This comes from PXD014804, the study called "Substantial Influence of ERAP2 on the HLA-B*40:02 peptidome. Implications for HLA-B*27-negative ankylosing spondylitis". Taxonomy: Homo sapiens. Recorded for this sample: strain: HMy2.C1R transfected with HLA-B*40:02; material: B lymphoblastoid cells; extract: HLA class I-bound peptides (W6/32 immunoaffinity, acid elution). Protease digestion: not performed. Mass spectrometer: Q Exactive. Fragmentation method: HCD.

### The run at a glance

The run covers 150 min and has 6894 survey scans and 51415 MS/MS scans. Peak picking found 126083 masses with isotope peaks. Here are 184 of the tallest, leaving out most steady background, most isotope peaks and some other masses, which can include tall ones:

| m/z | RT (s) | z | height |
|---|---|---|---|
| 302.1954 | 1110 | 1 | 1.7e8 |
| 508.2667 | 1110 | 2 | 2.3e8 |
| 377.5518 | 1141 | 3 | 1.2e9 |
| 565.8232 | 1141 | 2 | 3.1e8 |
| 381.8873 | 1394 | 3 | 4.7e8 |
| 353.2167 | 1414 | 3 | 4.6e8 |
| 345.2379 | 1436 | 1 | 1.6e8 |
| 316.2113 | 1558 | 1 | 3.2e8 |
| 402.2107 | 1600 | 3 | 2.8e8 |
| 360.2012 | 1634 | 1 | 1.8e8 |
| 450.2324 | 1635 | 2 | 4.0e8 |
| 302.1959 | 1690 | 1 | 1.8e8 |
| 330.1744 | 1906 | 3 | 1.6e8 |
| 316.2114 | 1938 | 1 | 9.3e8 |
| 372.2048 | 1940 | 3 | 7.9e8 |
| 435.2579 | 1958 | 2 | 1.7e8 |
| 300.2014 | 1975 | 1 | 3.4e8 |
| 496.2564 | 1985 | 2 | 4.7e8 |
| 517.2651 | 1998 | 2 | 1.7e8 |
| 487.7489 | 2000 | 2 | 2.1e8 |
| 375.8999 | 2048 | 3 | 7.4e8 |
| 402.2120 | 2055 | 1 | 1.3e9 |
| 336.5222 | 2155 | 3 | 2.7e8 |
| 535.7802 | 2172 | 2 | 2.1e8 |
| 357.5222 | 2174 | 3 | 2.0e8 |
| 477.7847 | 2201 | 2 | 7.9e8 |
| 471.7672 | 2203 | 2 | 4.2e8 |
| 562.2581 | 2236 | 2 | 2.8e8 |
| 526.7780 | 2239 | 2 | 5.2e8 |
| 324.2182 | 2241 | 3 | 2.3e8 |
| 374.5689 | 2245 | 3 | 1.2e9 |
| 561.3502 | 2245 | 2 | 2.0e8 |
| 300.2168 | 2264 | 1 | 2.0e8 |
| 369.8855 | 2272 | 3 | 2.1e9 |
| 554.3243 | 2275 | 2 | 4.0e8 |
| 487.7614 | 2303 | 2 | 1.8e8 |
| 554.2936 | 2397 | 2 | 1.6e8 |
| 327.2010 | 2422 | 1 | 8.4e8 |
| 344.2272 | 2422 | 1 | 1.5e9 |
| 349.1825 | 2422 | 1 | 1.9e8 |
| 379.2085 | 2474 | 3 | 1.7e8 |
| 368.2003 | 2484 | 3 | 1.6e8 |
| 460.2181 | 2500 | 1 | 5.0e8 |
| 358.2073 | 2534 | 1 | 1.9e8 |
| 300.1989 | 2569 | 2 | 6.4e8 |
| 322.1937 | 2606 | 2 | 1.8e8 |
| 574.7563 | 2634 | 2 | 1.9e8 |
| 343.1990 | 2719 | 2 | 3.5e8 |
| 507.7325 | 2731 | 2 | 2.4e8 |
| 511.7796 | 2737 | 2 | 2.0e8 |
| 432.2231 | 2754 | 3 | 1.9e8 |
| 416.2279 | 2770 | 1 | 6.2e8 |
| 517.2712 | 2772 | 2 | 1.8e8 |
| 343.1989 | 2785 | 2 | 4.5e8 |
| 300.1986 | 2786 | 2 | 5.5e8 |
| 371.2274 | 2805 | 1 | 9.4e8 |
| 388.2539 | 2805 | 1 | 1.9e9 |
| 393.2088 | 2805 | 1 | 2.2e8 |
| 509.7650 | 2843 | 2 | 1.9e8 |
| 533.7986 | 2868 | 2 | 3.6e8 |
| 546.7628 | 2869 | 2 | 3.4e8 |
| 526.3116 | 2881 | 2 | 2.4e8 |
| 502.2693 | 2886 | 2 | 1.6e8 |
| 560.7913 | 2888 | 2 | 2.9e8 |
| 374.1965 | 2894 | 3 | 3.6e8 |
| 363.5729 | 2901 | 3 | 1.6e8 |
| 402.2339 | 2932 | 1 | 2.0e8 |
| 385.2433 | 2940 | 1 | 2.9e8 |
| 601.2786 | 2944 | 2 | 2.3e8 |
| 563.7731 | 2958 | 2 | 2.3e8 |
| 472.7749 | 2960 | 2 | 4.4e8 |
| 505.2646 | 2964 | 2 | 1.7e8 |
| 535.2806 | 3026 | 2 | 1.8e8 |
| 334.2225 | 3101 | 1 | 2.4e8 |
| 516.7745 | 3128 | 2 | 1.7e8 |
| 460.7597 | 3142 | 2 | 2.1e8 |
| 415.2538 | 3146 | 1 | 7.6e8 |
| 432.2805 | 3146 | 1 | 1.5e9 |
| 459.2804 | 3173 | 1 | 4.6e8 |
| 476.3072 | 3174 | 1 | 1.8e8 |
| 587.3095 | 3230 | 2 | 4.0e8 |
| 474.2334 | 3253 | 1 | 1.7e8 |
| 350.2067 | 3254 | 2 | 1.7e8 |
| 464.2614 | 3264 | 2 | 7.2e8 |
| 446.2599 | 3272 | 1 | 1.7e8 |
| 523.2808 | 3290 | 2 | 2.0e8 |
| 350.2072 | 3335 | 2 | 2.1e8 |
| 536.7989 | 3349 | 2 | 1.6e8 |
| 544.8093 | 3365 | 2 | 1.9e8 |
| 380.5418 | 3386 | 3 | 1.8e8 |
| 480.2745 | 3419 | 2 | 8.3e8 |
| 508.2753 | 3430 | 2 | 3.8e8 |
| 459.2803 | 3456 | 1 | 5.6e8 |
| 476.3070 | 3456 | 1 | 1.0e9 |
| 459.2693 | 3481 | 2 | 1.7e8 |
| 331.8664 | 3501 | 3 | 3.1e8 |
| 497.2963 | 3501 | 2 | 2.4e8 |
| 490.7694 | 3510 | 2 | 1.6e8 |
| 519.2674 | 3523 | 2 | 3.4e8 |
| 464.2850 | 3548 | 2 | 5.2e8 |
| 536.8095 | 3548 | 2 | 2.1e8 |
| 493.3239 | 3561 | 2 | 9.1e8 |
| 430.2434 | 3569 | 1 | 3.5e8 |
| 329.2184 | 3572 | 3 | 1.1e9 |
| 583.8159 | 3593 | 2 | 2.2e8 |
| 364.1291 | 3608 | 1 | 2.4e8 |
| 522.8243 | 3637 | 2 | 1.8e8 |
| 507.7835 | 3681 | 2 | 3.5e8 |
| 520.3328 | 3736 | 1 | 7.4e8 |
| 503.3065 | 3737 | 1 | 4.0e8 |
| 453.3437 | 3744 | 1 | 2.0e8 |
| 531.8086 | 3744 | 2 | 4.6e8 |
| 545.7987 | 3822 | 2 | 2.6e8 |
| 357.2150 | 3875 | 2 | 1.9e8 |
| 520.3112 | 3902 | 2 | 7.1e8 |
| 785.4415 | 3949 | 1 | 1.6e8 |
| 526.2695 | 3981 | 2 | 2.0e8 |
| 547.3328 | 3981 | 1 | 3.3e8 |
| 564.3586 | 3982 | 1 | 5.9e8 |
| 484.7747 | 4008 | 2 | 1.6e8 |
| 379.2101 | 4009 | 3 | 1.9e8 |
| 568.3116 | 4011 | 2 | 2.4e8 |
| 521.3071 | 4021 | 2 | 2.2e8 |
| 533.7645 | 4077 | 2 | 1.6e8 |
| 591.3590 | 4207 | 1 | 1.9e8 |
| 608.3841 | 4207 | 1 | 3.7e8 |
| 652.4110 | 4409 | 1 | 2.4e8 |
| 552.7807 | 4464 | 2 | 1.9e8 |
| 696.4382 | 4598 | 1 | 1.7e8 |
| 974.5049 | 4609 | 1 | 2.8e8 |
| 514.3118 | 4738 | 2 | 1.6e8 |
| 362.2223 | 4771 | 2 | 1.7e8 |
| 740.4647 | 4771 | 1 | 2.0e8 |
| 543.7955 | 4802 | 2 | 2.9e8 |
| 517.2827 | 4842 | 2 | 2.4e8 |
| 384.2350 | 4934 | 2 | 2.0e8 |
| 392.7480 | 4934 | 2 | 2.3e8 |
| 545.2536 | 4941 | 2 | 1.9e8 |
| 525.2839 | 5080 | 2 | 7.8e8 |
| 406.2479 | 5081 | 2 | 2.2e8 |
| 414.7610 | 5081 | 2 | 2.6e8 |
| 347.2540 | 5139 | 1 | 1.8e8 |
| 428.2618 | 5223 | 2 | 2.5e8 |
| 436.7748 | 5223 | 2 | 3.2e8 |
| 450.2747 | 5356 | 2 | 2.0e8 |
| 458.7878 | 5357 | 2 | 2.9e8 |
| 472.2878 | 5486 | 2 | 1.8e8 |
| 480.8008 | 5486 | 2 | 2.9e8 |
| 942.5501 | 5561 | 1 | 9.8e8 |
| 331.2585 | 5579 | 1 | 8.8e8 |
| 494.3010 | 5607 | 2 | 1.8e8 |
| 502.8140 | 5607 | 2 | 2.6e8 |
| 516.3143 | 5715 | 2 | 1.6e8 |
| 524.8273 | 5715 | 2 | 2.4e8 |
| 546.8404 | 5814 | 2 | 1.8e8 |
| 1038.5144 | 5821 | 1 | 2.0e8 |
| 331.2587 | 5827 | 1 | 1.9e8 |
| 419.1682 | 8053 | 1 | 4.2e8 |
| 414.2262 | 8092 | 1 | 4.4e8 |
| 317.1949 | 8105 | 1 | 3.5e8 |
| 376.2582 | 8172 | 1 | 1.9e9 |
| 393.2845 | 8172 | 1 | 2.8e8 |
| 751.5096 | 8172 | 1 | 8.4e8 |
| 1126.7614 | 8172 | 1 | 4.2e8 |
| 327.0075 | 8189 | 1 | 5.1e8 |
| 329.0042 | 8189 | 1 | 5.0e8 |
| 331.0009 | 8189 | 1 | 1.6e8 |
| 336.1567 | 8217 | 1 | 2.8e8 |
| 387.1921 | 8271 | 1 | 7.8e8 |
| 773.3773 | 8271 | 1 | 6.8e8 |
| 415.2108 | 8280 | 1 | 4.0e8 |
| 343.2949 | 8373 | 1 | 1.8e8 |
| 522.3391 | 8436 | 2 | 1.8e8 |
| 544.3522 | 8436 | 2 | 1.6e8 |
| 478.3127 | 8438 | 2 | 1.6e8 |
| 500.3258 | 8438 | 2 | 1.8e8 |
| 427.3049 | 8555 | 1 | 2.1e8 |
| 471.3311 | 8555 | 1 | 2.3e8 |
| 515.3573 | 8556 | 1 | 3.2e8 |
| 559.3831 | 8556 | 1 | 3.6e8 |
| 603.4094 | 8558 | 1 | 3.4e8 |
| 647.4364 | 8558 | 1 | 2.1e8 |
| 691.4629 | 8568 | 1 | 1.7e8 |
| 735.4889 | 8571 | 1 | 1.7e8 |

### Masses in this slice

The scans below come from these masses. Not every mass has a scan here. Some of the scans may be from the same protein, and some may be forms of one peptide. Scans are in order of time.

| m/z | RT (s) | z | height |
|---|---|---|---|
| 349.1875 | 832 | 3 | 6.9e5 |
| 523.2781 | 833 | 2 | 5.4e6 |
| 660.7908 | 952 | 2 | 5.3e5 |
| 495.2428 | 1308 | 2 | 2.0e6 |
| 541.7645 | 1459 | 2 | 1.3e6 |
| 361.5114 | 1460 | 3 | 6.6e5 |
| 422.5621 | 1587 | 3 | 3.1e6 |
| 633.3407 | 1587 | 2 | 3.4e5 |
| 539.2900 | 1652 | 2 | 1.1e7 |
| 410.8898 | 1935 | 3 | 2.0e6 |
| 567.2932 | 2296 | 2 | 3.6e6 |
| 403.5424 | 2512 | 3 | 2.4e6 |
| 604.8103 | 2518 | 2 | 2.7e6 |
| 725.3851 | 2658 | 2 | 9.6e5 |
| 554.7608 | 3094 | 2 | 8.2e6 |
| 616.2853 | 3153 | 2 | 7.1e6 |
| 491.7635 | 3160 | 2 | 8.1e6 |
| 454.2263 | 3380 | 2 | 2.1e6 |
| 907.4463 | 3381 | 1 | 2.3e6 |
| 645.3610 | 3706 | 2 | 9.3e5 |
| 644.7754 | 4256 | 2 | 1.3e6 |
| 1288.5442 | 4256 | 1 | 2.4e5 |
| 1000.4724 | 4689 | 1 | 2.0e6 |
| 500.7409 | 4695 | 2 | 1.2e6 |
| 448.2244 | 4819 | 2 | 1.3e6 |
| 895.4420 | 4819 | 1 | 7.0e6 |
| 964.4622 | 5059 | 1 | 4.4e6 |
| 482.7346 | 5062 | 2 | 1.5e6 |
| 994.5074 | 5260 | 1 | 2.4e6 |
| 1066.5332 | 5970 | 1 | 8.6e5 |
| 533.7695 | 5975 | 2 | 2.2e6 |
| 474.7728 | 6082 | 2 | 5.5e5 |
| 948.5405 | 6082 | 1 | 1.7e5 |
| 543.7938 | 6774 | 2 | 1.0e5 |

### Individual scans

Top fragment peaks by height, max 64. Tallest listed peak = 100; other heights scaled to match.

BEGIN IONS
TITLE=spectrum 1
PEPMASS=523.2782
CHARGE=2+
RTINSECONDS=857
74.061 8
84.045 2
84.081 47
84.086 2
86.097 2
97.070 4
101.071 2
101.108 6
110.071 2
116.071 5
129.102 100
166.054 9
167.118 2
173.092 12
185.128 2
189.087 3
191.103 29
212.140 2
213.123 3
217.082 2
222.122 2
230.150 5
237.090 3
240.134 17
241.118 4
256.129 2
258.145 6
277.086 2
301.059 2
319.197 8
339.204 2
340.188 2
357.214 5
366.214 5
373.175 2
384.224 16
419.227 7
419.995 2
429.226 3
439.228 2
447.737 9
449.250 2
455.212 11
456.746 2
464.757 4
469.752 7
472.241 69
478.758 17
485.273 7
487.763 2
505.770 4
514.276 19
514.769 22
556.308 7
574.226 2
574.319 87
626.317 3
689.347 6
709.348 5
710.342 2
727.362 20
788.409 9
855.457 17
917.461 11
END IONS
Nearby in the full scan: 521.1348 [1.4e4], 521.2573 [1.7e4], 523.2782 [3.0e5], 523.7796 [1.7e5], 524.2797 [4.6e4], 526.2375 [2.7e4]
Labelled peaks: T immonium 74.061; E-H2O immonium 84.045; K-NH3 immonium 84.081; a(1) 101.108; y(2)-H2O 173.092; y(2) 191.103; a(2) 230.150; b(2)-H2O 240.134; b(2)-NH3 241.118; internal PGT 256.129; b(2) 258.145; y(3) 319.197; b(3)-H2O 339.204; b(3)-NH3 340.188; b(3) 357.214; internal PGTK 384.224; b(8)-H2O 2+ 419.227; b(4)-NH3 455.212; b(9)-H2O 2+ 469.752; b(4) 472.241; b(9) 2+ 478.758; internal PGTKT 485.273; prec-H2O 2+ 514.276; prec-NH3 2+ 514.769; y(6)-H2O 556.308; y(6) 574.319; b(6) 626.317; y(7) 689.347; b(7)-H2O 709.348; b(7)-NH3 710.342; b(7) 727.362; y(8) 788.409; b(8) 855.457; y(9) 917.461
Likeliest peptide: KEVDPGTKTA [99%]
From: LIM domain-containing protein 2 (LIMD2, Q9BT23)

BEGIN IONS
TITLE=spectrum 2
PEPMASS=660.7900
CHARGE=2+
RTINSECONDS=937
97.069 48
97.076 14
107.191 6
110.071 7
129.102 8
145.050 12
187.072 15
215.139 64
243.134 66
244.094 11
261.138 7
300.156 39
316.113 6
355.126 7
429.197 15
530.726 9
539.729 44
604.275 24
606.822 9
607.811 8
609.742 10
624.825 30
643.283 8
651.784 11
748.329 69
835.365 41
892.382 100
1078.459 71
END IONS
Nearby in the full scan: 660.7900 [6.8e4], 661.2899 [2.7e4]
Labelled peaks: internal EG 187.072; a(2) 215.139; b(2) 243.134; internal GEG 244.094; b(3) 300.156; internal EGE 316.113; b(4) 429.197; y(14)-H2O 2+ 530.726; y(14) 2+ 539.729; y(8) 604.275; y(9)-H2O 643.283; prec-H2O 2+ 651.784; y(10) 748.329; y(11) 835.365; y(12) 892.382; y(14) 1078.459
Likeliest peptide: LEGEGSSGGGGRGGGS [90%]
From: Keratin, type I cytoskeletal 10 (KRT10, P13645) (or a close relative), a common contaminant

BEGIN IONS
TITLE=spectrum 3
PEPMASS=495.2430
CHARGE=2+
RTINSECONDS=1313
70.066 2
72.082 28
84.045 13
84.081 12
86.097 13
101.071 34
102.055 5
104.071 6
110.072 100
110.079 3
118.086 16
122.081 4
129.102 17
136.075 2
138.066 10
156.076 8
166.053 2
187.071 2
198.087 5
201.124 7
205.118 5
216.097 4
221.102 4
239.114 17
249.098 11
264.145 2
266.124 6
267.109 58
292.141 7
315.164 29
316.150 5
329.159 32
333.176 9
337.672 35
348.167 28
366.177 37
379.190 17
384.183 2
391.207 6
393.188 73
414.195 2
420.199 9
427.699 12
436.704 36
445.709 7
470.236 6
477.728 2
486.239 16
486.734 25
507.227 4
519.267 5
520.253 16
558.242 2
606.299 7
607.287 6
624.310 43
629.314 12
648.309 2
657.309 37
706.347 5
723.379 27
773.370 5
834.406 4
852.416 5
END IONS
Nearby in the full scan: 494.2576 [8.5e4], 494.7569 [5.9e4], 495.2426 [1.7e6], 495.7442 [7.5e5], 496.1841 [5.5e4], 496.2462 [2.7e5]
Labelled peaks: P immonium 70.066; V immonium 72.082; E-H2O immonium 84.045; Q immonium 101.071; E immonium 102.055; H immonium 110.072; y(1) 118.086; internal QS-H2O 198.087; y(2) 205.118; internal QS 216.097; a(2) 239.114; b(2)-H2O 249.098; internal HQ 266.124; b(2) 267.109; internal PGH 292.141; y(3)-H2O 315.164; y(3)-NH3 316.150; b(6) 2+ 329.159; y(3) 333.176; b(3)-H2O 348.167; b(3) 366.177; b(7)-H2O 2+ 384.183; internal VPGH 391.207; b(7) 2+ 393.188; internal PGHQ 420.199; b(8)-H2O 2+ 427.699; b(8) 2+ 436.704; y(4) 470.236; prec-H2O 2+ 486.239; prec-NH3 2+ 486.734; internal PGHQS 507.227; b(5) 520.253; y(6)-H2O 606.299; y(6)-NH3 607.287; y(6) 624.310; a(6) 629.314; b(6) 657.309; y(7)-NH3 706.347; y(7) 723.379; y(8)-H2O 834.406; y(8) 852.416
Likeliest peptide: HEVPGHQSV [99%]
From: Cleavage and polyadenylation specificity factor subunit 2 (CPSF2, Q9P2I0)

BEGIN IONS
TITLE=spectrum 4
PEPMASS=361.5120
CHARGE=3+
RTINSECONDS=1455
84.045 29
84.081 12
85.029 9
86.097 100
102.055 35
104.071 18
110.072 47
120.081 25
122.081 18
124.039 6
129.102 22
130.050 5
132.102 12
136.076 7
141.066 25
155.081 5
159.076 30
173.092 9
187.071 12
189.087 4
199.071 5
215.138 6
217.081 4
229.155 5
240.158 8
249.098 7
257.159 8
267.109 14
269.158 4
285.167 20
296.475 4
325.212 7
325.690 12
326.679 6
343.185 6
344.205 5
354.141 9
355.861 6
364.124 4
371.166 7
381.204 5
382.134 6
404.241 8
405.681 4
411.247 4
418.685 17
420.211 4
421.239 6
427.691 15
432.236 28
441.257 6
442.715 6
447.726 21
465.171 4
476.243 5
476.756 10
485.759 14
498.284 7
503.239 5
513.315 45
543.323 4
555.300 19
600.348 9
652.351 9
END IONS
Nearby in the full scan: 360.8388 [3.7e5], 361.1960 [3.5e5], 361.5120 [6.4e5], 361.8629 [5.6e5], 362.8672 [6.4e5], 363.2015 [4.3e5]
Labelled peaks: E-H2O immonium 84.045; L/I immonium 86.097; E immonium 102.055; H immonium 110.072; y(1) 132.102; y(2) 229.155; b(2)-H2O 249.098; b(2) 267.109; b(3) 354.141; b(8)-H2O 2+ 418.685; b(8) 2+ 427.691; b(4)-H2O 465.171; y(5) 543.323; y(6) 600.348
Likeliest peptide: HESEGGRTPL [99%]
From: Ankyrin repeat domain-containing protein 17 (ANKRD17, O75179) (or a close relative)

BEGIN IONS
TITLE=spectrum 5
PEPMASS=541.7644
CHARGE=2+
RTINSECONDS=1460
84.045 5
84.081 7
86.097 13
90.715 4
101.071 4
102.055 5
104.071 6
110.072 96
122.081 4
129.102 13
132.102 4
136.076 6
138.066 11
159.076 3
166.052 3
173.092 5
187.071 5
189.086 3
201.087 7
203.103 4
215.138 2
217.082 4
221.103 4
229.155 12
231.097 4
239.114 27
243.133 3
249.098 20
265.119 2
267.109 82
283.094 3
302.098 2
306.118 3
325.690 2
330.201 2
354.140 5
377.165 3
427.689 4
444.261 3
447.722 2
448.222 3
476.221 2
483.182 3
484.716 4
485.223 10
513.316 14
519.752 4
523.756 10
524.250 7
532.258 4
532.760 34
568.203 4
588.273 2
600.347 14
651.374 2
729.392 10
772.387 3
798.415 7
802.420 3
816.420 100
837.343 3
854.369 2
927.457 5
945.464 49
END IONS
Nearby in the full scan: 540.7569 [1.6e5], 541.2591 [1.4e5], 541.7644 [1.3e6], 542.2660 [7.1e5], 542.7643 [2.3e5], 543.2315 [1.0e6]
Same neutral mass as scan 4, in a different charge state and at about the same time. Recurring here: scan 4's b(2), b(3), b(8) 2+, y(1), y(2) and y(6).
Labelled peaks: E-H2O immonium 84.045; L/I immonium 86.097; E immonium 102.055; H immonium 110.072; y(1) 132.102; internal EG-CO 159.076; internal EG 187.071; internal ES-CO 189.086; internal ES 217.082; y(2) 229.155; a(2) 239.114; b(2)-H2O 249.098; b(2) 267.109; y(3) 330.201; b(3) 354.140; b(7) 2+ 377.165; b(8) 2+ 427.689; b(9) 2+ 476.221; b(4) 483.182; prec-H2O 2+ 532.760; y(6) 600.347; y(7) 729.392; y(8)-H2O 798.415; y(8) 816.420; b(8)-NH3 837.343; b(8) 854.369; y(9)-H2O 927.457; y(9) 945.464
Likeliest peptide: HESEGGRTPL [99%]
From: Ankyrin repeat domain-containing protein 17 (ANKRD17, O75179) (or a close relative)

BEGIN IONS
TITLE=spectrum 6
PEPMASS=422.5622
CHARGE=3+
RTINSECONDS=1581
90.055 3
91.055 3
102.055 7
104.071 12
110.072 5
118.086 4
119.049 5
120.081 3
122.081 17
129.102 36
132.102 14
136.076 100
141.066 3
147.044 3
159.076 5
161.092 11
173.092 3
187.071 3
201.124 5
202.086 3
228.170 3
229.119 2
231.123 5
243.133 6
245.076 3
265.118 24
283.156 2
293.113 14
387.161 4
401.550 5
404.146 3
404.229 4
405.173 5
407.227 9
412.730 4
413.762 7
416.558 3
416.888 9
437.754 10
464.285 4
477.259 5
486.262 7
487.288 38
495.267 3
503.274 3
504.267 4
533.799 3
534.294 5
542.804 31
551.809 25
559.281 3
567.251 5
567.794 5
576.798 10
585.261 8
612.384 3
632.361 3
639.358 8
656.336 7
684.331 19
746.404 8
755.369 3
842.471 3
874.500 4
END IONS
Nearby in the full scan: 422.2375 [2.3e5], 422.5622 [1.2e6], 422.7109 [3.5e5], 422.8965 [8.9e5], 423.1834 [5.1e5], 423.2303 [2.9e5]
Labelled peaks: E immonium 102.055; y(1) 132.102; Y immonium 136.076; internal EV-CO 201.124; internal VK 228.170; internal EV 229.119; y(2)-H2O 243.133; internal DE 245.076; a(2) 265.118; b(2) 293.113; prec-H2O 3+ 416.558; prec-NH3 3+ 416.888; y(7) 2+ 437.754; y(8) 2+ 487.288; b(8) 2+ 503.274; y(4) 504.267; y(9)-H2O 2+ 542.804; y(9) 2+ 551.809; b(9)-NH3 2+ 559.281; b(9) 2+ 567.794; y(5) 632.361; y(6) 746.404; y(7) 874.500
Likeliest peptide: YEVKNKKDEL [99%]
From: Structural maintenance of chromosomes protein 3 (SMC3, Q9UQE7)

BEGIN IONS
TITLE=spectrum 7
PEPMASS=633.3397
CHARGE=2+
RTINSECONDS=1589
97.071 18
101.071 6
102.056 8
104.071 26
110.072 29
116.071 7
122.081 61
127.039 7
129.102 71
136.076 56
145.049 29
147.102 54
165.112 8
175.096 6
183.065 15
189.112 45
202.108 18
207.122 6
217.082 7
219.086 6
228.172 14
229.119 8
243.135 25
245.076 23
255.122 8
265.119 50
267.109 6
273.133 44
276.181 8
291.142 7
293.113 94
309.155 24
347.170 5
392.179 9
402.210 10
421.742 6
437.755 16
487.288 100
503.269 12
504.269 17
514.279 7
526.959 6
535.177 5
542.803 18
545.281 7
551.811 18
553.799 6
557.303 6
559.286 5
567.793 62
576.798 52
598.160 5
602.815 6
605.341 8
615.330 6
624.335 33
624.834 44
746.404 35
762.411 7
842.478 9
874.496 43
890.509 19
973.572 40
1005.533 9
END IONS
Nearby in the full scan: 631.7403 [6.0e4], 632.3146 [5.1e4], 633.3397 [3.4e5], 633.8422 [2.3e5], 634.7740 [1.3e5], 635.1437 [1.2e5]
Same neutral mass as scan 6, at another charge and at about the same time. The peaks in common include that scan's b(8) 2+, b(9) 2+, y(4), y(6), y(7), y(7) 2+, y(8) 2+ and y(9) 2+.
Labelled peaks: E immonium 102.056; Y immonium 136.076; internal DE-CO 217.082; internal VK 228.172; internal EV 229.119; y(2)-H2O 243.135; internal DE 245.076; a(2) 265.119; b(2) 293.113; b(5)-NH3 2+ 309.155; b(3) 392.179; y(7) 2+ 437.755; y(8) 2+ 487.288; b(8) 2+ 503.269; y(4) 504.269; y(9)-H2O 2+ 542.803; y(9) 2+ 551.811; b(9)-NH3 2+ 559.286; b(9) 2+ 567.793; y(5)-NH3 615.330; prec-H2O 2+ 624.335; prec-NH3 2+ 624.834; y(6) 746.404; b(6) 762.411; y(7) 874.496; b(7) 890.509; y(8) 973.572; b(8) 1005.533
Likeliest peptide: YEVKNKKDEL [99%]
From: Structural maintenance of chromosomes protein 3 (SMC3, Q9UQE7)

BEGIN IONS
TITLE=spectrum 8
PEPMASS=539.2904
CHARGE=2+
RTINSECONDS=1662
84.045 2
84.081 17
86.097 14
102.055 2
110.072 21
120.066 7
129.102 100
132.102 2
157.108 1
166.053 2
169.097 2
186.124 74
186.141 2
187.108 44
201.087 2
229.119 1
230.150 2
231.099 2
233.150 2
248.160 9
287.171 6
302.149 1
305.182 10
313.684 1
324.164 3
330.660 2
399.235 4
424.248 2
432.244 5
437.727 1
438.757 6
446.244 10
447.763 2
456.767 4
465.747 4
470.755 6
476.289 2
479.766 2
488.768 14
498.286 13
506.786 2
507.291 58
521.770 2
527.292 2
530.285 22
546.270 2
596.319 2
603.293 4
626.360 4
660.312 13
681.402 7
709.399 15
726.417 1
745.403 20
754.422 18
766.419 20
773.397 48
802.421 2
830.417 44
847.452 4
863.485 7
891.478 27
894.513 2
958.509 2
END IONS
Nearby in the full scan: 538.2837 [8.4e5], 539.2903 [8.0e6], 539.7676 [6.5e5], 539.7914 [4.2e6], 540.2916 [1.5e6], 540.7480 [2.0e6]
Labelled peaks: E-H2O immonium 84.045; K-NH3 immonium 84.081; L/I immonium 86.097; y(1)-H2O 102.055; y(1) 120.066; y(2)-H2O 230.150; y(2) 248.160; y(3)-H2O 287.171; b(5) 2+ 302.149; y(3) 305.182; b(6) 2+ 330.660; b(3) 399.235; b(9)-H2O 2+ 470.755; b(9) 2+ 479.766; prec-CH4SO 2+ 507.291; prec-H2O 2+ 530.285; b(4) 546.270; b(6)-CH4SO 596.319; b(5) 603.293; b(6) 660.312; b(7)-CH4SO 709.399; a(7) 745.403; b(8)-CH4SO 766.419; b(7) 773.397; a(8) 802.421; b(8) 830.417; b(9)-CH4SO 894.513; b(9) 958.509
Likeliest peptide: RELM(+15.99)GGIGKT [99%]
From: Reactive oxygen species modulator 1 (ROMO1, P60602)

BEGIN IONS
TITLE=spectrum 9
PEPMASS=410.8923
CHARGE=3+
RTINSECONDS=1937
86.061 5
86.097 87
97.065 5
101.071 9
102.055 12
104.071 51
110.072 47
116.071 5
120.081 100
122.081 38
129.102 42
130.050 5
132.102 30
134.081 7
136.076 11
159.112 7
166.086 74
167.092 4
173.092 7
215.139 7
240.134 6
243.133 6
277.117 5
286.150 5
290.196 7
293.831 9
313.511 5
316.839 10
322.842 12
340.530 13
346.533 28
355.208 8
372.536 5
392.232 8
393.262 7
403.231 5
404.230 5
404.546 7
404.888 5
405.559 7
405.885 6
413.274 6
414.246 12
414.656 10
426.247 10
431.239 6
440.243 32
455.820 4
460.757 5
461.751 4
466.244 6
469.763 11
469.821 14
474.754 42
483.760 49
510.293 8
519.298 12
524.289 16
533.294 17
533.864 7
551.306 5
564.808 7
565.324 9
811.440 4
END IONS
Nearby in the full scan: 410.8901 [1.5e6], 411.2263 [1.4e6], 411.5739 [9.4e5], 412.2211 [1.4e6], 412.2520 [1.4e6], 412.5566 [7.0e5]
Labelled peaks: Q immonium 101.071; E immonium 102.055; H immonium 110.072; F immonium 120.081; y(1) 166.086; b(2) 286.150; prec-H2O 3+ 404.888; b(3) 414.246; b(7)-H2O 2+ 431.239; b(7) 2+ 440.243; internal QTVH 466.244; b(8)-H2O 2+ 474.754; b(8) 2+ 483.760; b(4)-H2O 524.289; b(9) 2+ 533.294
Likeliest peptide: REKQTVHSVF [99%]
From: ATP-binding cassette sub-family D member 3 (ABCD3, P28288)

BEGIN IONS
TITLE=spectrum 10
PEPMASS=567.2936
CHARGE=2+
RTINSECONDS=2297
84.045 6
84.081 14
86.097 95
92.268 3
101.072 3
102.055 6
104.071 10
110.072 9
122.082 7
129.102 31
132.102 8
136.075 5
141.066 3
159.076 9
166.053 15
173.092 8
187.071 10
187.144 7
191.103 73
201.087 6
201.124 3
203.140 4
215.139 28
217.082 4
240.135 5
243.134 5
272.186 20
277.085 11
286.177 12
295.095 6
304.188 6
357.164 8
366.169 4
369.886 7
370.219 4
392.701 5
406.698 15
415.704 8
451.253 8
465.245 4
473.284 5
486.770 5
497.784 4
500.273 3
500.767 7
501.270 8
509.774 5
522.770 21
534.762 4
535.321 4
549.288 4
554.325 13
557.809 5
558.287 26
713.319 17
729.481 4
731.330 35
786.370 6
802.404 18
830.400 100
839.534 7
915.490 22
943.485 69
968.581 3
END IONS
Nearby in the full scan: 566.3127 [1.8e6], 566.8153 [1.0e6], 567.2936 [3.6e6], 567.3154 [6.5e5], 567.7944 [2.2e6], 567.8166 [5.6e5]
Labelled peaks: E-H2O immonium 84.045; L/I immonium 86.097; E immonium 102.055; internal GT-H2O 141.066; internal GT 159.076; y(2)-H2O 173.092; internal EG 187.071; internal LT-CO 187.144; y(2) 191.103; internal TV 201.124; internal LT 215.139; y(3)-H2O 286.177; y(3) 304.188; b(7)-H2O 2+ 357.164; b(7) 2+ 366.169; b(8)-H2O 2+ 406.698; b(8) 2+ 415.704; b(10) 2+ 522.770; prec-H2O 2+ 558.287; b(7)-H2O 713.319; b(7) 731.330; a(8) 802.404; b(8) 830.400; a(9) 915.490; b(9) 943.485
Likeliest peptide: RETEGGTVLTA [90%]
From: Structural maintenance of chromosomes protein 3 (SMC3, Q9UQE7)

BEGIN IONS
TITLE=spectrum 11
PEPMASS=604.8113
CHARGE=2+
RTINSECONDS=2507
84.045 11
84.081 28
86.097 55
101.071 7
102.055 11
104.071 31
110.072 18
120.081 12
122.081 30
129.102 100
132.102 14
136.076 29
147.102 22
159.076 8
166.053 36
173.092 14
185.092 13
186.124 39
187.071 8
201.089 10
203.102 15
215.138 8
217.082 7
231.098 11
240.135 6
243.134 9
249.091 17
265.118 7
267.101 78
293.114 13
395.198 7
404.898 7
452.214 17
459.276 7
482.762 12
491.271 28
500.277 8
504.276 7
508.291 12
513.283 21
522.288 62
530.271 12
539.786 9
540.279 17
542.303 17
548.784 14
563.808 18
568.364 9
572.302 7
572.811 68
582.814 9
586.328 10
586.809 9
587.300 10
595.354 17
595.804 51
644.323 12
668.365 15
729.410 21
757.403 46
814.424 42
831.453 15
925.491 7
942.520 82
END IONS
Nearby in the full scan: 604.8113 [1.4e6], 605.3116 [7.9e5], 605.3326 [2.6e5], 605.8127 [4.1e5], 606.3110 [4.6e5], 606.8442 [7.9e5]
Labelled peaks: E-H2O immonium 84.045; K-NH3 immonium 84.081; L/I immonium 86.097; E immonium 102.055; y(1) 166.053; internal GK 186.124; y(2)-CH4SO 203.102; internal EL-CO 215.138; internal EL 243.134; y(2)-H2O 249.091; y(2) 267.101; y(3) 395.198; y(4) 452.214; b(10)-H2O 2+ 513.283; b(10) 2+ 522.288; b(4) 530.271; prec-CH4SO 2+ 572.811; b(5) 587.300; prec-H2O 2+ 595.804; b(6) 644.323; a(7) 729.410; b(7) 757.403; b(8) 814.424; b(9)-NH3 925.491; b(9) 942.520
Likeliest peptide: RELMGGIGKTM(+15.99) [99%]
From: Reactive oxygen species modulator 1 (ROMO1, P60602)

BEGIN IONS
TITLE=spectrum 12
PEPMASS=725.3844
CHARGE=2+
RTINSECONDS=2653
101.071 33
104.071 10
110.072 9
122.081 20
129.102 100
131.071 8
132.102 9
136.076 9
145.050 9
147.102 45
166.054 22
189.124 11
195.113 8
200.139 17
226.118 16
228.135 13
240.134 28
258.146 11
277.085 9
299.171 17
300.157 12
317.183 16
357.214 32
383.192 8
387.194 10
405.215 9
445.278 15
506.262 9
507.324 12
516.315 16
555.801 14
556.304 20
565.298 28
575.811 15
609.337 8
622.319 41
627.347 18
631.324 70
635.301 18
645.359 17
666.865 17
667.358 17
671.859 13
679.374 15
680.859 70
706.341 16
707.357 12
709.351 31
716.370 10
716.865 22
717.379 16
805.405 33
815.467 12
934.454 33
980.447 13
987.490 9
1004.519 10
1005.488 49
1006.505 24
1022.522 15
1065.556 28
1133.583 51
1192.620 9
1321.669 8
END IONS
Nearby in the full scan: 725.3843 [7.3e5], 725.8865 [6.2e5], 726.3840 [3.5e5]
Labelled peaks: Q immonium 101.071; y(2) 189.124; internal AK 200.139; internal QV 228.135; b(2)-H2O 240.134; b(2) 258.146; y(3)-H2O 299.171; y(3)-NH3 300.157; y(3) 317.183; b(3) 405.215; y(4) 445.278; b(4) 506.262; y(5) 516.315; b(11)-H2O 2+ 622.319; y(6)-H2O 627.347; b(11) 2+ 631.324; b(5) 635.301; y(6) 645.359; b(12)-H2O 2+ 671.859; b(12) 2+ 680.859; b(6) 706.341; prec-H2O 2+ 716.370; prec-NH3 2+ 716.865; b(7) 805.405; y(8) 815.467; b(8) 934.454; b(9)-H2O 987.490; b(9) 1005.488; b(10) 1133.583; y(11) 1192.620; y(12) 1321.669
Likeliest peptide: KEFTEAVEAKQVA [99%]
From: Prohibitin 1 (PHB1, P35232)

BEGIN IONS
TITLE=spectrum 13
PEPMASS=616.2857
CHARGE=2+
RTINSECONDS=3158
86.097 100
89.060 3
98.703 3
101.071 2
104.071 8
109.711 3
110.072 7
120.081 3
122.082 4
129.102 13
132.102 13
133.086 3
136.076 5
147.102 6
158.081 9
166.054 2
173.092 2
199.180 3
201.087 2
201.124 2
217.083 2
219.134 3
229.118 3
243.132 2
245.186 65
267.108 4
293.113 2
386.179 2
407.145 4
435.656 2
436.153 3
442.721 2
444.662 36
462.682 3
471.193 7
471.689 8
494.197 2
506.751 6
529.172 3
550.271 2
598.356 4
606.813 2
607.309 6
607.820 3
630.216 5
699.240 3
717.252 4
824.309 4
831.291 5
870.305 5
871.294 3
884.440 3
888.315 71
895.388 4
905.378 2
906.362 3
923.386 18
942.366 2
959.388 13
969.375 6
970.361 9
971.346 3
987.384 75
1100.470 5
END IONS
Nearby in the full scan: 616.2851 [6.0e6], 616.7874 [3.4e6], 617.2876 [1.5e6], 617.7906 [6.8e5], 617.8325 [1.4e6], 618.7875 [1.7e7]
Labelled peaks: L/I immonium 86.097; H immonium 110.072; y(1) 132.102; internal DT 217.083; y(2) 245.186; b(2) 267.108; b(7)-H2O 2+ 407.145; b(8)-H2O 2+ 435.656; b(8)-NH3 2+ 436.153; b(8) 2+ 444.662; b(9) 2+ 494.197; b(4) 529.172; b(5) 630.216; b(6)-H2O 699.240; b(6) 717.252; b(7) 831.291; b(8)-H2O 870.305; b(8)-NH3 871.294; b(8) 888.315; b(9)-CH4SO 923.386; a(9) 959.388; b(9)-H2O 969.375; b(9)-NH3 970.361; b(9) 987.384; b(10) 1100.470
Likeliest peptide: HEM(+15.99)DTSNGVLL [99%]
From: Coronin-1C (CORO1C, Q9ULV4)

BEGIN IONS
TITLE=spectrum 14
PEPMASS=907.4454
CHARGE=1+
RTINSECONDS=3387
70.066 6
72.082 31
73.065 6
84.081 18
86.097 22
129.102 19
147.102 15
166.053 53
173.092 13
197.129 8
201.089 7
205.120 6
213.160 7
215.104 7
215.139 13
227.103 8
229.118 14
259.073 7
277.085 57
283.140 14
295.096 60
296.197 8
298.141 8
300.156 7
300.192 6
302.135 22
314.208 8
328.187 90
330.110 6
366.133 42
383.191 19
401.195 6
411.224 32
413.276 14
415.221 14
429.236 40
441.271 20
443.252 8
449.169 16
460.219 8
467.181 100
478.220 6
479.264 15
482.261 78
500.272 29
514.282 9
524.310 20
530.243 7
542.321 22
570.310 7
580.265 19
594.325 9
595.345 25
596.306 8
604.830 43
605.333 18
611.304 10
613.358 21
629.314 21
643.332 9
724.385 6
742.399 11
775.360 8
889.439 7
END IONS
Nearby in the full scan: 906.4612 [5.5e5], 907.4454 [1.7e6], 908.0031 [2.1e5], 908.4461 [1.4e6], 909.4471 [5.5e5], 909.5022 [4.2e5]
Labelled peaks: V immonium 72.082; L/I immonium 86.097; y(1) 166.053; internal TA 173.092; internal IT-H2O 197.129; internal AE 201.089; internal VI 213.160; internal DV 215.104; internal IT 215.139; b(2) 229.118; y(2)-H2O 277.085; y(2) 295.096; internal VIT-H2O 296.197; a(3) 300.192; y(3)-CH4SO 302.135; internal VIT 314.208; b(3) 328.187; y(3) 366.133; a(4) 413.276; internal ITAE 415.221; internal DVIT 429.236; b(4) 441.271; y(4)-H2O 449.169; y(4) 467.181; b(5)-H2O 524.310; b(5) 542.321; y(5) 580.265; b(6)-H2O 595.345; b(6) 613.358; b(7)-H2O 724.385; b(7) 742.399; prec-H2O 889.439
Likeliest peptide: IDVITAEM(+15.99) [99%]
From: Structural maintenance of chromosomes protein 3 (SMC3, Q9UQE7)

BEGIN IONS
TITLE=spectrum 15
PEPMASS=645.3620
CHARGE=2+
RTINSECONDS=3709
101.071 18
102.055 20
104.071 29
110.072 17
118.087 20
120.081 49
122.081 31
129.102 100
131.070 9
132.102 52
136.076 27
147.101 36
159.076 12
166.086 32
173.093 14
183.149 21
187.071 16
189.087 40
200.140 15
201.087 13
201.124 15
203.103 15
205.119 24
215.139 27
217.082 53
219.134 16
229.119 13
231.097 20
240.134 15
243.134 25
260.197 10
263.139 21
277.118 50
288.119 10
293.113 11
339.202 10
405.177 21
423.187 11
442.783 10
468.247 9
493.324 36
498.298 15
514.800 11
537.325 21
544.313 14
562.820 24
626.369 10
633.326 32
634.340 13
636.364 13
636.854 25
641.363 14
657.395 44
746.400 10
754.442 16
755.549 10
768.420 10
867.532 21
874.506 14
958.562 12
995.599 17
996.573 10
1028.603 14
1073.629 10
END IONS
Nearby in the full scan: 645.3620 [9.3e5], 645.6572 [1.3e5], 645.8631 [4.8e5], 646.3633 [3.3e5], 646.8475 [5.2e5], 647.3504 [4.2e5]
Labelled peaks: Q immonium 101.071; E immonium 102.055; F immonium 120.081; y(1) 166.086; a(2) 189.087; b(2) 217.082; y(2)-H2O 277.118; b(3) 288.119; internal PIQ 339.202; y(3)-H2O 405.177; y(3) 423.187; internal PIQE 468.247; b(9) 2+ 498.298; y(9) 2+ 537.325; b(5) 544.313; b(10) 2+ 562.820; y(5) 633.326; prec-NH3 2+ 636.854; b(6) 657.395; y(6) 746.400; b(7) 754.442; b(8) 867.532; y(7) 874.506; b(9) 995.599; y(9) 1073.629
Likeliest peptide: SEAKKLPIQEF [99%]
From: Flap endonuclease 1 (FEN1, P39748)

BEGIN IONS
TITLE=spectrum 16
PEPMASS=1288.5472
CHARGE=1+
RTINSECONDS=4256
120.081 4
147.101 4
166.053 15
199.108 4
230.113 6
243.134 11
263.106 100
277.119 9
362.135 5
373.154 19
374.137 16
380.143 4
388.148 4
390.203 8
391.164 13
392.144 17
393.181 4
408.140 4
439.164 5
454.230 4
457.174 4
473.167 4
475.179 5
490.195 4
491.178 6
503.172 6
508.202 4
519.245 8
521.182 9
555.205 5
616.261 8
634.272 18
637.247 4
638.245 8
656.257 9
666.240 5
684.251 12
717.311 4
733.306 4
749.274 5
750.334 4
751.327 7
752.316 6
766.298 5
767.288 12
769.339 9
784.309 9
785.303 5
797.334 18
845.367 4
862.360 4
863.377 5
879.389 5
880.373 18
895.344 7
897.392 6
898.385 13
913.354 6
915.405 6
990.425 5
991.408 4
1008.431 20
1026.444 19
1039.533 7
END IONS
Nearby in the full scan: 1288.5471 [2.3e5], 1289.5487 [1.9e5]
Labelled peaks: F immonium 120.081; y(1) 166.053; y(2)-CH4SO 199.108; internal TQ 230.113; b(2) 243.134; y(2) 263.106; internal EF 277.119; internal DYT-H2O 362.135; y(3)-H2O 373.154; internal FED-H2O 374.137; internal DYT 380.143; b(3) 390.203; y(3) 391.164; internal FED 392.144; internal EDY 408.140; internal DYTQ 508.202; b(4) 519.245; internal FEDY 555.205; b(5)-H2O 616.261; b(5) 634.272; y(5)-NH3 638.245; a(6) 769.339; b(6) 797.334; b(7)-H2O 880.373; b(7) 898.385; b(8)-H2O 1008.431; b(8) 1026.444
Likeliest peptide: IEFEDYTQPM(+15.99) [99%]
From: Formin-binding protein 1 (FNBP1, Q96RU3)

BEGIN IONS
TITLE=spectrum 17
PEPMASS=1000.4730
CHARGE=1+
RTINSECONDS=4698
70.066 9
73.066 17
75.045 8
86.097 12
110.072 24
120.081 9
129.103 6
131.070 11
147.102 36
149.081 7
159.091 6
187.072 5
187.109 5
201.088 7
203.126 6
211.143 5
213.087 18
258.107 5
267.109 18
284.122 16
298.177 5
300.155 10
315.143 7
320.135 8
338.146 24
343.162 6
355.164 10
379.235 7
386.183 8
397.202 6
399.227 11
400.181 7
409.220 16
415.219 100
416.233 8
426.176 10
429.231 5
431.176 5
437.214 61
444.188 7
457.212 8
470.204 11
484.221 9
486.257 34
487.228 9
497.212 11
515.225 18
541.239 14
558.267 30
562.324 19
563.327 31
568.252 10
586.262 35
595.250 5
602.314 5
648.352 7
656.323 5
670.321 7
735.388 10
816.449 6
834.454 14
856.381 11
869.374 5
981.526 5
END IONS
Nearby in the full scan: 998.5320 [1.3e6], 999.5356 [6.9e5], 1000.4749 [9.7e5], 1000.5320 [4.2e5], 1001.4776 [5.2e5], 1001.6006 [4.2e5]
Labelled peaks: P immonium 70.066; L/I immonium 86.097; W immonium 159.091; b(2) 201.088; b(3) 258.107; internal APD 284.122; y(3)-H2O 300.155; internal GWA 315.143; internal AAPD 355.164; internal GWAA 386.183; y(4) 415.219; b(4) 444.188; y(5) 486.257; a(5) 487.228; b(5)-H2O 497.212; b(5) 515.225; a(6) 558.267; b(6)-H2O 568.252; b(6) 586.262; b(9) 869.374
Likeliest peptide: AEGWAAPDAL [99%]
From: Neurogenic locus notch homolog protein 1 (NOTCH1, P46531)

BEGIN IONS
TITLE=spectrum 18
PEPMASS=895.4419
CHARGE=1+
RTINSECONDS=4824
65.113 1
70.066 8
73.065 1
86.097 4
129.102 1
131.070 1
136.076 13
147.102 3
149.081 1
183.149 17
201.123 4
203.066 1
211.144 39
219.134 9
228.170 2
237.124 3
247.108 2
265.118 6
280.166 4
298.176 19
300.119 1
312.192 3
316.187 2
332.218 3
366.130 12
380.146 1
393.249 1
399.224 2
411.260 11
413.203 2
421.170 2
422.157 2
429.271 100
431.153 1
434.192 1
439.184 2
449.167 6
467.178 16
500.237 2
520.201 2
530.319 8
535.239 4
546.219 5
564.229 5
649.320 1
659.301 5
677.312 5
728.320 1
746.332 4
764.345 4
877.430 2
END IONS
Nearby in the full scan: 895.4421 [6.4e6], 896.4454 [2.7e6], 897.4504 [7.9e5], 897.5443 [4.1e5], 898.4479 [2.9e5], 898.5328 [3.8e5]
Labelled peaks: P immonium 70.066; L/I immonium 86.097; Y immonium 136.076; internal PL-CO 183.149; y(2)-H2O 201.123; b(2) 203.066; internal PL 211.144; y(2) 219.134; internal YT-CO 237.124; internal YT-H2O 247.108; internal YT 265.118; internal PLS-H2O 280.166; internal PLS 298.176; internal TPL 312.192; y(3) 332.218; b(3) 366.130; internal DYT 380.146; internal TPLS 399.224; y(4)-H2O 411.260; y(4) 429.271; a(4) 439.184; b(4)-H2O 449.167; b(4) 467.178; y(5) 530.319; b(5)-H2O 546.219; b(5) 564.229; a(6) 649.320; b(6)-H2O 659.301; b(6) 677.312; b(7)-H2O 746.332; b(7) 764.345; prec-H2O 877.430
Likeliest peptide: SDYTPLSL [99%]
From: Ankyrin repeat domain-containing protein 17 (ANKRD17, O75179) (or a close relative)

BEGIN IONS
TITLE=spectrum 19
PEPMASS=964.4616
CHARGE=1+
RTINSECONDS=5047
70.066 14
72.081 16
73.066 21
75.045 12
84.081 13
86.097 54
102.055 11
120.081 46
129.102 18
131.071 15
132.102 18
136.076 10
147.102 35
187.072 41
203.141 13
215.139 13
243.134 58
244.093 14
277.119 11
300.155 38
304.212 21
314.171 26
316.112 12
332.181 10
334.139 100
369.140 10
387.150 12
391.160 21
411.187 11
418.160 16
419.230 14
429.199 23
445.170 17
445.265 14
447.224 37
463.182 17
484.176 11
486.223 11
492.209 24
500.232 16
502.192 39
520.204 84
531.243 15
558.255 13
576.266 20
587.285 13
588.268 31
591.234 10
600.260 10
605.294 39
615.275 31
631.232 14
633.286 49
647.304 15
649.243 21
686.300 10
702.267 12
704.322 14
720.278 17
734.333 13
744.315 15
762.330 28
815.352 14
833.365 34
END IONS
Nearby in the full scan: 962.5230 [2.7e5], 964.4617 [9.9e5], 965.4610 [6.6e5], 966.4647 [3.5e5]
Labelled peaks: L/I immonium 86.097; E immonium 102.055; F immonium 120.081; y(1) 132.102; b(2) 187.072; y(2) 203.141; internal EI-CO 215.139; internal EI 243.134; internal EF 277.119; internal GEI 300.155; y(3)-H2O 314.171; y(3) 332.181; b(3) 334.139; b(4) 391.160; internal GEIE 429.199; y(4) 445.265; internal FGEI 447.224; internal EFGE 463.182; a(5) 492.209; b(5)-H2O 502.192; b(5) 520.204; a(6) 605.294; b(6)-H2O 615.275; b(6) 633.286; a(7) 734.333; b(7)-H2O 744.315; b(7) 762.330; b(8)-H2O 815.352; b(8) 833.365
Likeliest peptide: GEFGEIEAI [99%]
From: Heterogeneous nuclear ribonucleoprotein A/B (HNRNPAB, Q99729)

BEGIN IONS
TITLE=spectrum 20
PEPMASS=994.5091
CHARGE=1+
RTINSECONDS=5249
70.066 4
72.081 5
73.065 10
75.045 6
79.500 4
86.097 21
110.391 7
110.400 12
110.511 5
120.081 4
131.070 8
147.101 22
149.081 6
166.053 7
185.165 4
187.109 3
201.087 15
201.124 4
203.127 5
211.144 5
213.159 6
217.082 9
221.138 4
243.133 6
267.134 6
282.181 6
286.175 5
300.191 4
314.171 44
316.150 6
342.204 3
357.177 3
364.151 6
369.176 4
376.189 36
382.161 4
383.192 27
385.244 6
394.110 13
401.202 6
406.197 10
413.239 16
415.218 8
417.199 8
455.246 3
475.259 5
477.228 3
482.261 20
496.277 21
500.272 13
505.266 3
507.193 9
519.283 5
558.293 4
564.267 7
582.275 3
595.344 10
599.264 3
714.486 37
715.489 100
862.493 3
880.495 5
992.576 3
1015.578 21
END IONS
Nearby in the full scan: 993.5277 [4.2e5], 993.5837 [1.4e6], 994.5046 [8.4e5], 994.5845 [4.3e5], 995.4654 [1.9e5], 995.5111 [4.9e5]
Labelled peaks: V immonium 72.081; L/I immonium 86.097; F immonium 120.081; b(2) 201.087; y(2) 267.134; internal IVS-H2O 282.181; a(3) 286.175; internal IVS 300.191; b(3) 314.171; internal SID 316.150; internal EIV 342.204; y(3)-H2O 364.151; y(3) 382.161; a(4) 385.244; b(4) 413.239; internal VSID 415.218; internal SIDT 417.199; b(5)-H2O 482.261; b(5) 500.272; y(5)-H2O 564.267; y(5) 582.275; b(6)-H2O 595.344
Likeliest peptide: AEIVSIDTF [99%]
From: KICSTOR complex protein kaptin (KPTN, Q9Y664)

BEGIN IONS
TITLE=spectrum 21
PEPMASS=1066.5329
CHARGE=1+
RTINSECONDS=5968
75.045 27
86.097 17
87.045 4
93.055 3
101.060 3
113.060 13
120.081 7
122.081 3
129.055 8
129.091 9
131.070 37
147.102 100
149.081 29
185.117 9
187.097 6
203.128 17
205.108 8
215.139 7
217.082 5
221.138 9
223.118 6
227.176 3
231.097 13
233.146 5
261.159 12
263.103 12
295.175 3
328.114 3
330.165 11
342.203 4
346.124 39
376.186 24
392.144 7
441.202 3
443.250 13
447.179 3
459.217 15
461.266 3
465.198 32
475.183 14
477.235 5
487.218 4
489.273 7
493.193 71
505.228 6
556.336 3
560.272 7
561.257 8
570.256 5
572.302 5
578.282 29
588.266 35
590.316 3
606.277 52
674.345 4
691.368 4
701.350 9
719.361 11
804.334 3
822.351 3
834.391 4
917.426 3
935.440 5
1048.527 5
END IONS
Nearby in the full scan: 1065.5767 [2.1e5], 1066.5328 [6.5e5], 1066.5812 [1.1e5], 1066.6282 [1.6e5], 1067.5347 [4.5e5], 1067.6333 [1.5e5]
Labelled peaks: L/I immonium 86.097; F immonium 120.081; y(2)-H2O 215.139; b(2) 231.097; y(3)-H2O 330.165; internal IID 342.203; b(3) 346.124; internal DFI 376.186; internal EDF 392.144; y(4)-H2O 443.250; y(4) 461.266; a(4) 465.198; b(4)-H2O 475.183; internal DFII 489.273; b(4) 493.193; internal EDFI 505.228; y(5)-H2O 556.336; a(5) 578.282; b(5)-H2O 588.266; b(5) 606.277; a(6) 691.368; b(6)-H2O 701.350; b(6) 719.361; b(7) 834.391; b(8)-H2O 917.426; b(8) 935.440; prec-H2O 1048.527
Likeliest peptide: TEDFIIDTL [99%]
From: Exosome complex component 10 (EXOSC10, Q01780)

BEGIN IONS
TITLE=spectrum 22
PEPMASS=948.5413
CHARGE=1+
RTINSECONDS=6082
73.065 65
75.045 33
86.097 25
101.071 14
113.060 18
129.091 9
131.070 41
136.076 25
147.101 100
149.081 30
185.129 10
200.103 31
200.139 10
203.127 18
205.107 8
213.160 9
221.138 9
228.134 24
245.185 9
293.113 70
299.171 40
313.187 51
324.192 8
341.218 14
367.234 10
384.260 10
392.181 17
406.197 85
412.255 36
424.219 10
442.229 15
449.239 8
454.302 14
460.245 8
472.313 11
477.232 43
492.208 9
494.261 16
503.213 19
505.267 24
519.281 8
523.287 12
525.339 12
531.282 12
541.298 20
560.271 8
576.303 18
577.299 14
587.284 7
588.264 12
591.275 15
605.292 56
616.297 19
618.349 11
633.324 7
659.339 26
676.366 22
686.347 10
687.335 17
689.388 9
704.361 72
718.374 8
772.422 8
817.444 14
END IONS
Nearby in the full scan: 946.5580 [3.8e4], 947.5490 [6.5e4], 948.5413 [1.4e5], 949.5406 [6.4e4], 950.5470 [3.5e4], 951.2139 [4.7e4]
Labelled peaks: L/I immonium 86.097; Q immonium 101.071; Y immonium 136.076; y(2) 245.185; b(2) 293.113; internal AQV 299.171; internal LAQ 313.187; internal QVL 341.218; b(3) 406.197; internal LAQV 412.255; internal ELAQ 442.229; a(4) 449.239; y(4)-H2O 454.302; y(4) 472.313; b(4) 477.232; a(5) 577.299; b(5)-H2O 587.284; b(5)-NH3 588.264; b(5) 605.292; a(6) 676.366; b(6)-H2O 686.347; b(6)-NH3 687.335; b(6) 704.361; b(7) 817.444
Likeliest peptide: YELAQVLL [99%]
From: Ankyrin repeat domain-containing protein 17 (ANKRD17, O75179) (or a close relative)

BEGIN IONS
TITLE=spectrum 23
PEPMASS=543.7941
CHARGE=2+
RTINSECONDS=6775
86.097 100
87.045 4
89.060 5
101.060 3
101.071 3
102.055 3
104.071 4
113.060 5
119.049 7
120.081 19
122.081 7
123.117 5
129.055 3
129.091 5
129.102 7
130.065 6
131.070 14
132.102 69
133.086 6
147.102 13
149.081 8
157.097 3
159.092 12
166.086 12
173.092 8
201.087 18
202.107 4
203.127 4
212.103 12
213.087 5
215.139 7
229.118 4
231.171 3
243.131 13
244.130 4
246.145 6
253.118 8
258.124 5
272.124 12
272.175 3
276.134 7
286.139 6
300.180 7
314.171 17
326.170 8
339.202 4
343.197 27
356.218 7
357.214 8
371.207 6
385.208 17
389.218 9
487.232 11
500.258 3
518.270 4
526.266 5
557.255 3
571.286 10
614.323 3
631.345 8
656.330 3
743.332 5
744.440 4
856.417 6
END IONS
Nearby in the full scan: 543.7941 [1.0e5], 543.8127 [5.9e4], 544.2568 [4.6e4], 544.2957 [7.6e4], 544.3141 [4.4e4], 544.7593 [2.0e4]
Labelled peaks: L/I immonium 86.097; E immonium 102.055; internal GV-CO 129.102; y(1) 132.102; internal GV 157.097; W immonium 159.092; a(2) 173.092; b(2) 201.087; internal ID 229.118; y(2) 231.171; internal AW 258.124; internal DGV 272.124; internal IDG 286.139; b(3) 314.171; a(4) 357.214; internal LAW 371.207; b(4) 385.208; b(5) 571.286; b(8) 856.417
Likeliest peptide: AELAWIDGVL [99%]
From: Cleavage and polyadenylation specificity factor subunit 2 (CPSF2, Q9P2I0)

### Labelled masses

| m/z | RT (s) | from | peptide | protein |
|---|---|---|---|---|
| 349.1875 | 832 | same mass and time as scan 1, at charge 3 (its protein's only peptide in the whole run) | KEVDPGTKTA | LIMD2 (rests on one peptide) |
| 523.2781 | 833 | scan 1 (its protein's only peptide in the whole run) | KEVDPGTKTA | LIMD2 (rests on one peptide) |
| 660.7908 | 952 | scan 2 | LEGEGSSGGGGRGGGS | KRT10 (or a close relative), a contaminant |
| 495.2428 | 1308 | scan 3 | HEVPGHQSV | CPSF2 |
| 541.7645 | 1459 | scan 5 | HESEGGRTPL | ANKRD17 (or a close relative) |
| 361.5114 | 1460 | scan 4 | HESEGGRTPL | ANKRD17 (or a close relative) |
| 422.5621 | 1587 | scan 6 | YEVKNKKDEL | SMC3 |
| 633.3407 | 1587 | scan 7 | YEVKNKKDEL | SMC3 |
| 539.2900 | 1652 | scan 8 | RELM(+15.99)GGIGKT | ROMO1 |
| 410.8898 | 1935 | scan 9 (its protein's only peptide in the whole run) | REKQTVHSVF | ABCD3 (rests on one peptide) |
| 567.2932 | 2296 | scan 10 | RETEGGTVLTA | SMC3 |
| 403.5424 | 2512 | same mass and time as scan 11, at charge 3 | RELMGGIGKTM(+15.99) | ROMO1 |
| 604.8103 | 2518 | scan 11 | RELMGGIGKTM(+15.99) | ROMO1 |
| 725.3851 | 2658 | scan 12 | KEFTEAVEAKQVA | PHB1 |
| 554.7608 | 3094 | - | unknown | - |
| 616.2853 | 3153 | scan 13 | HEM(+15.99)DTSNGVLL | CORO1C |
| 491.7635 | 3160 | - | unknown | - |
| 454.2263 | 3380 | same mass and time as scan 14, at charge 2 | IDVITAEM(+15.99) | SMC3 |
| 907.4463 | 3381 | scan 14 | IDVITAEM(+15.99) | SMC3 |
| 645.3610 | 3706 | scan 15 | SEAKKLPIQEF | FEN1 |
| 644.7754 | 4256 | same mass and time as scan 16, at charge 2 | IEFEDYTQPM(+15.99) | FNBP1 |
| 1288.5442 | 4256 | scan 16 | IEFEDYTQPM(+15.99) | FNBP1 |
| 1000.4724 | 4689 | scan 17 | AEGWAAPDAL | NOTCH1 |
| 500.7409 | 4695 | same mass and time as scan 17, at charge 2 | AEGWAAPDAL | NOTCH1 |
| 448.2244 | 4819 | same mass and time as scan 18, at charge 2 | SDYTPLSL | ANKRD17 (or a close relative) |
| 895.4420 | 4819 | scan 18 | SDYTPLSL | ANKRD17 (or a close relative) |
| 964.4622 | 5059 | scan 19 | GEFGEIEAI | HNRNPAB |
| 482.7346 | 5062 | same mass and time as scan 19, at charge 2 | GEFGEIEAI | HNRNPAB |
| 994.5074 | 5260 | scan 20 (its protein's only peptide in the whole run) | AEIVSIDTF | KPTN (rests on one peptide) |
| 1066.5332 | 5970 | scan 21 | TEDFIIDTL | EXOSC10 |
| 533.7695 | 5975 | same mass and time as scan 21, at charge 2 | TEDFIIDTL | EXOSC10 |
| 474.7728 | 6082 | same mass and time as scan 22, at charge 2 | YELAQVLL | ANKRD17 (or a close relative) |
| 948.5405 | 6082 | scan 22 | YELAQVLL | ANKRD17 (or a close relative) |
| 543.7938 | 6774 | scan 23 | AELAWIDGVL | CPSF2 |

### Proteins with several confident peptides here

- Scans 3 and 23: 2 peptides of Cleavage and polyadenylation specificity factor subunit 2 (CPSF2, Q9P2I0). These scans cover residues 626-635 and 706-714 of its 782 residues.
- Scans 4, 5, 18 and 22: 3 peptides of Ankyrin repeat domain-containing protein 17 (ANKRD17, O75179). These scans cover residues 280-287, 625-634 and 1182-1189 of its 2603 residues. Each could also come from a close relative.
- Scans 6, 7, 10 and 14: 3 peptides of Structural maintenance of chromosomes protein 3 (SMC3, Q9UQE7). These scans cover residues 456-465, 851-861 and 1198-1205 of its 1217 residues.
- Scans 8 and 11: 2 peptides of Reactive oxygen species modulator 1 (ROMO1, P60602). These scans cover residues 50-60 of its 79 residues.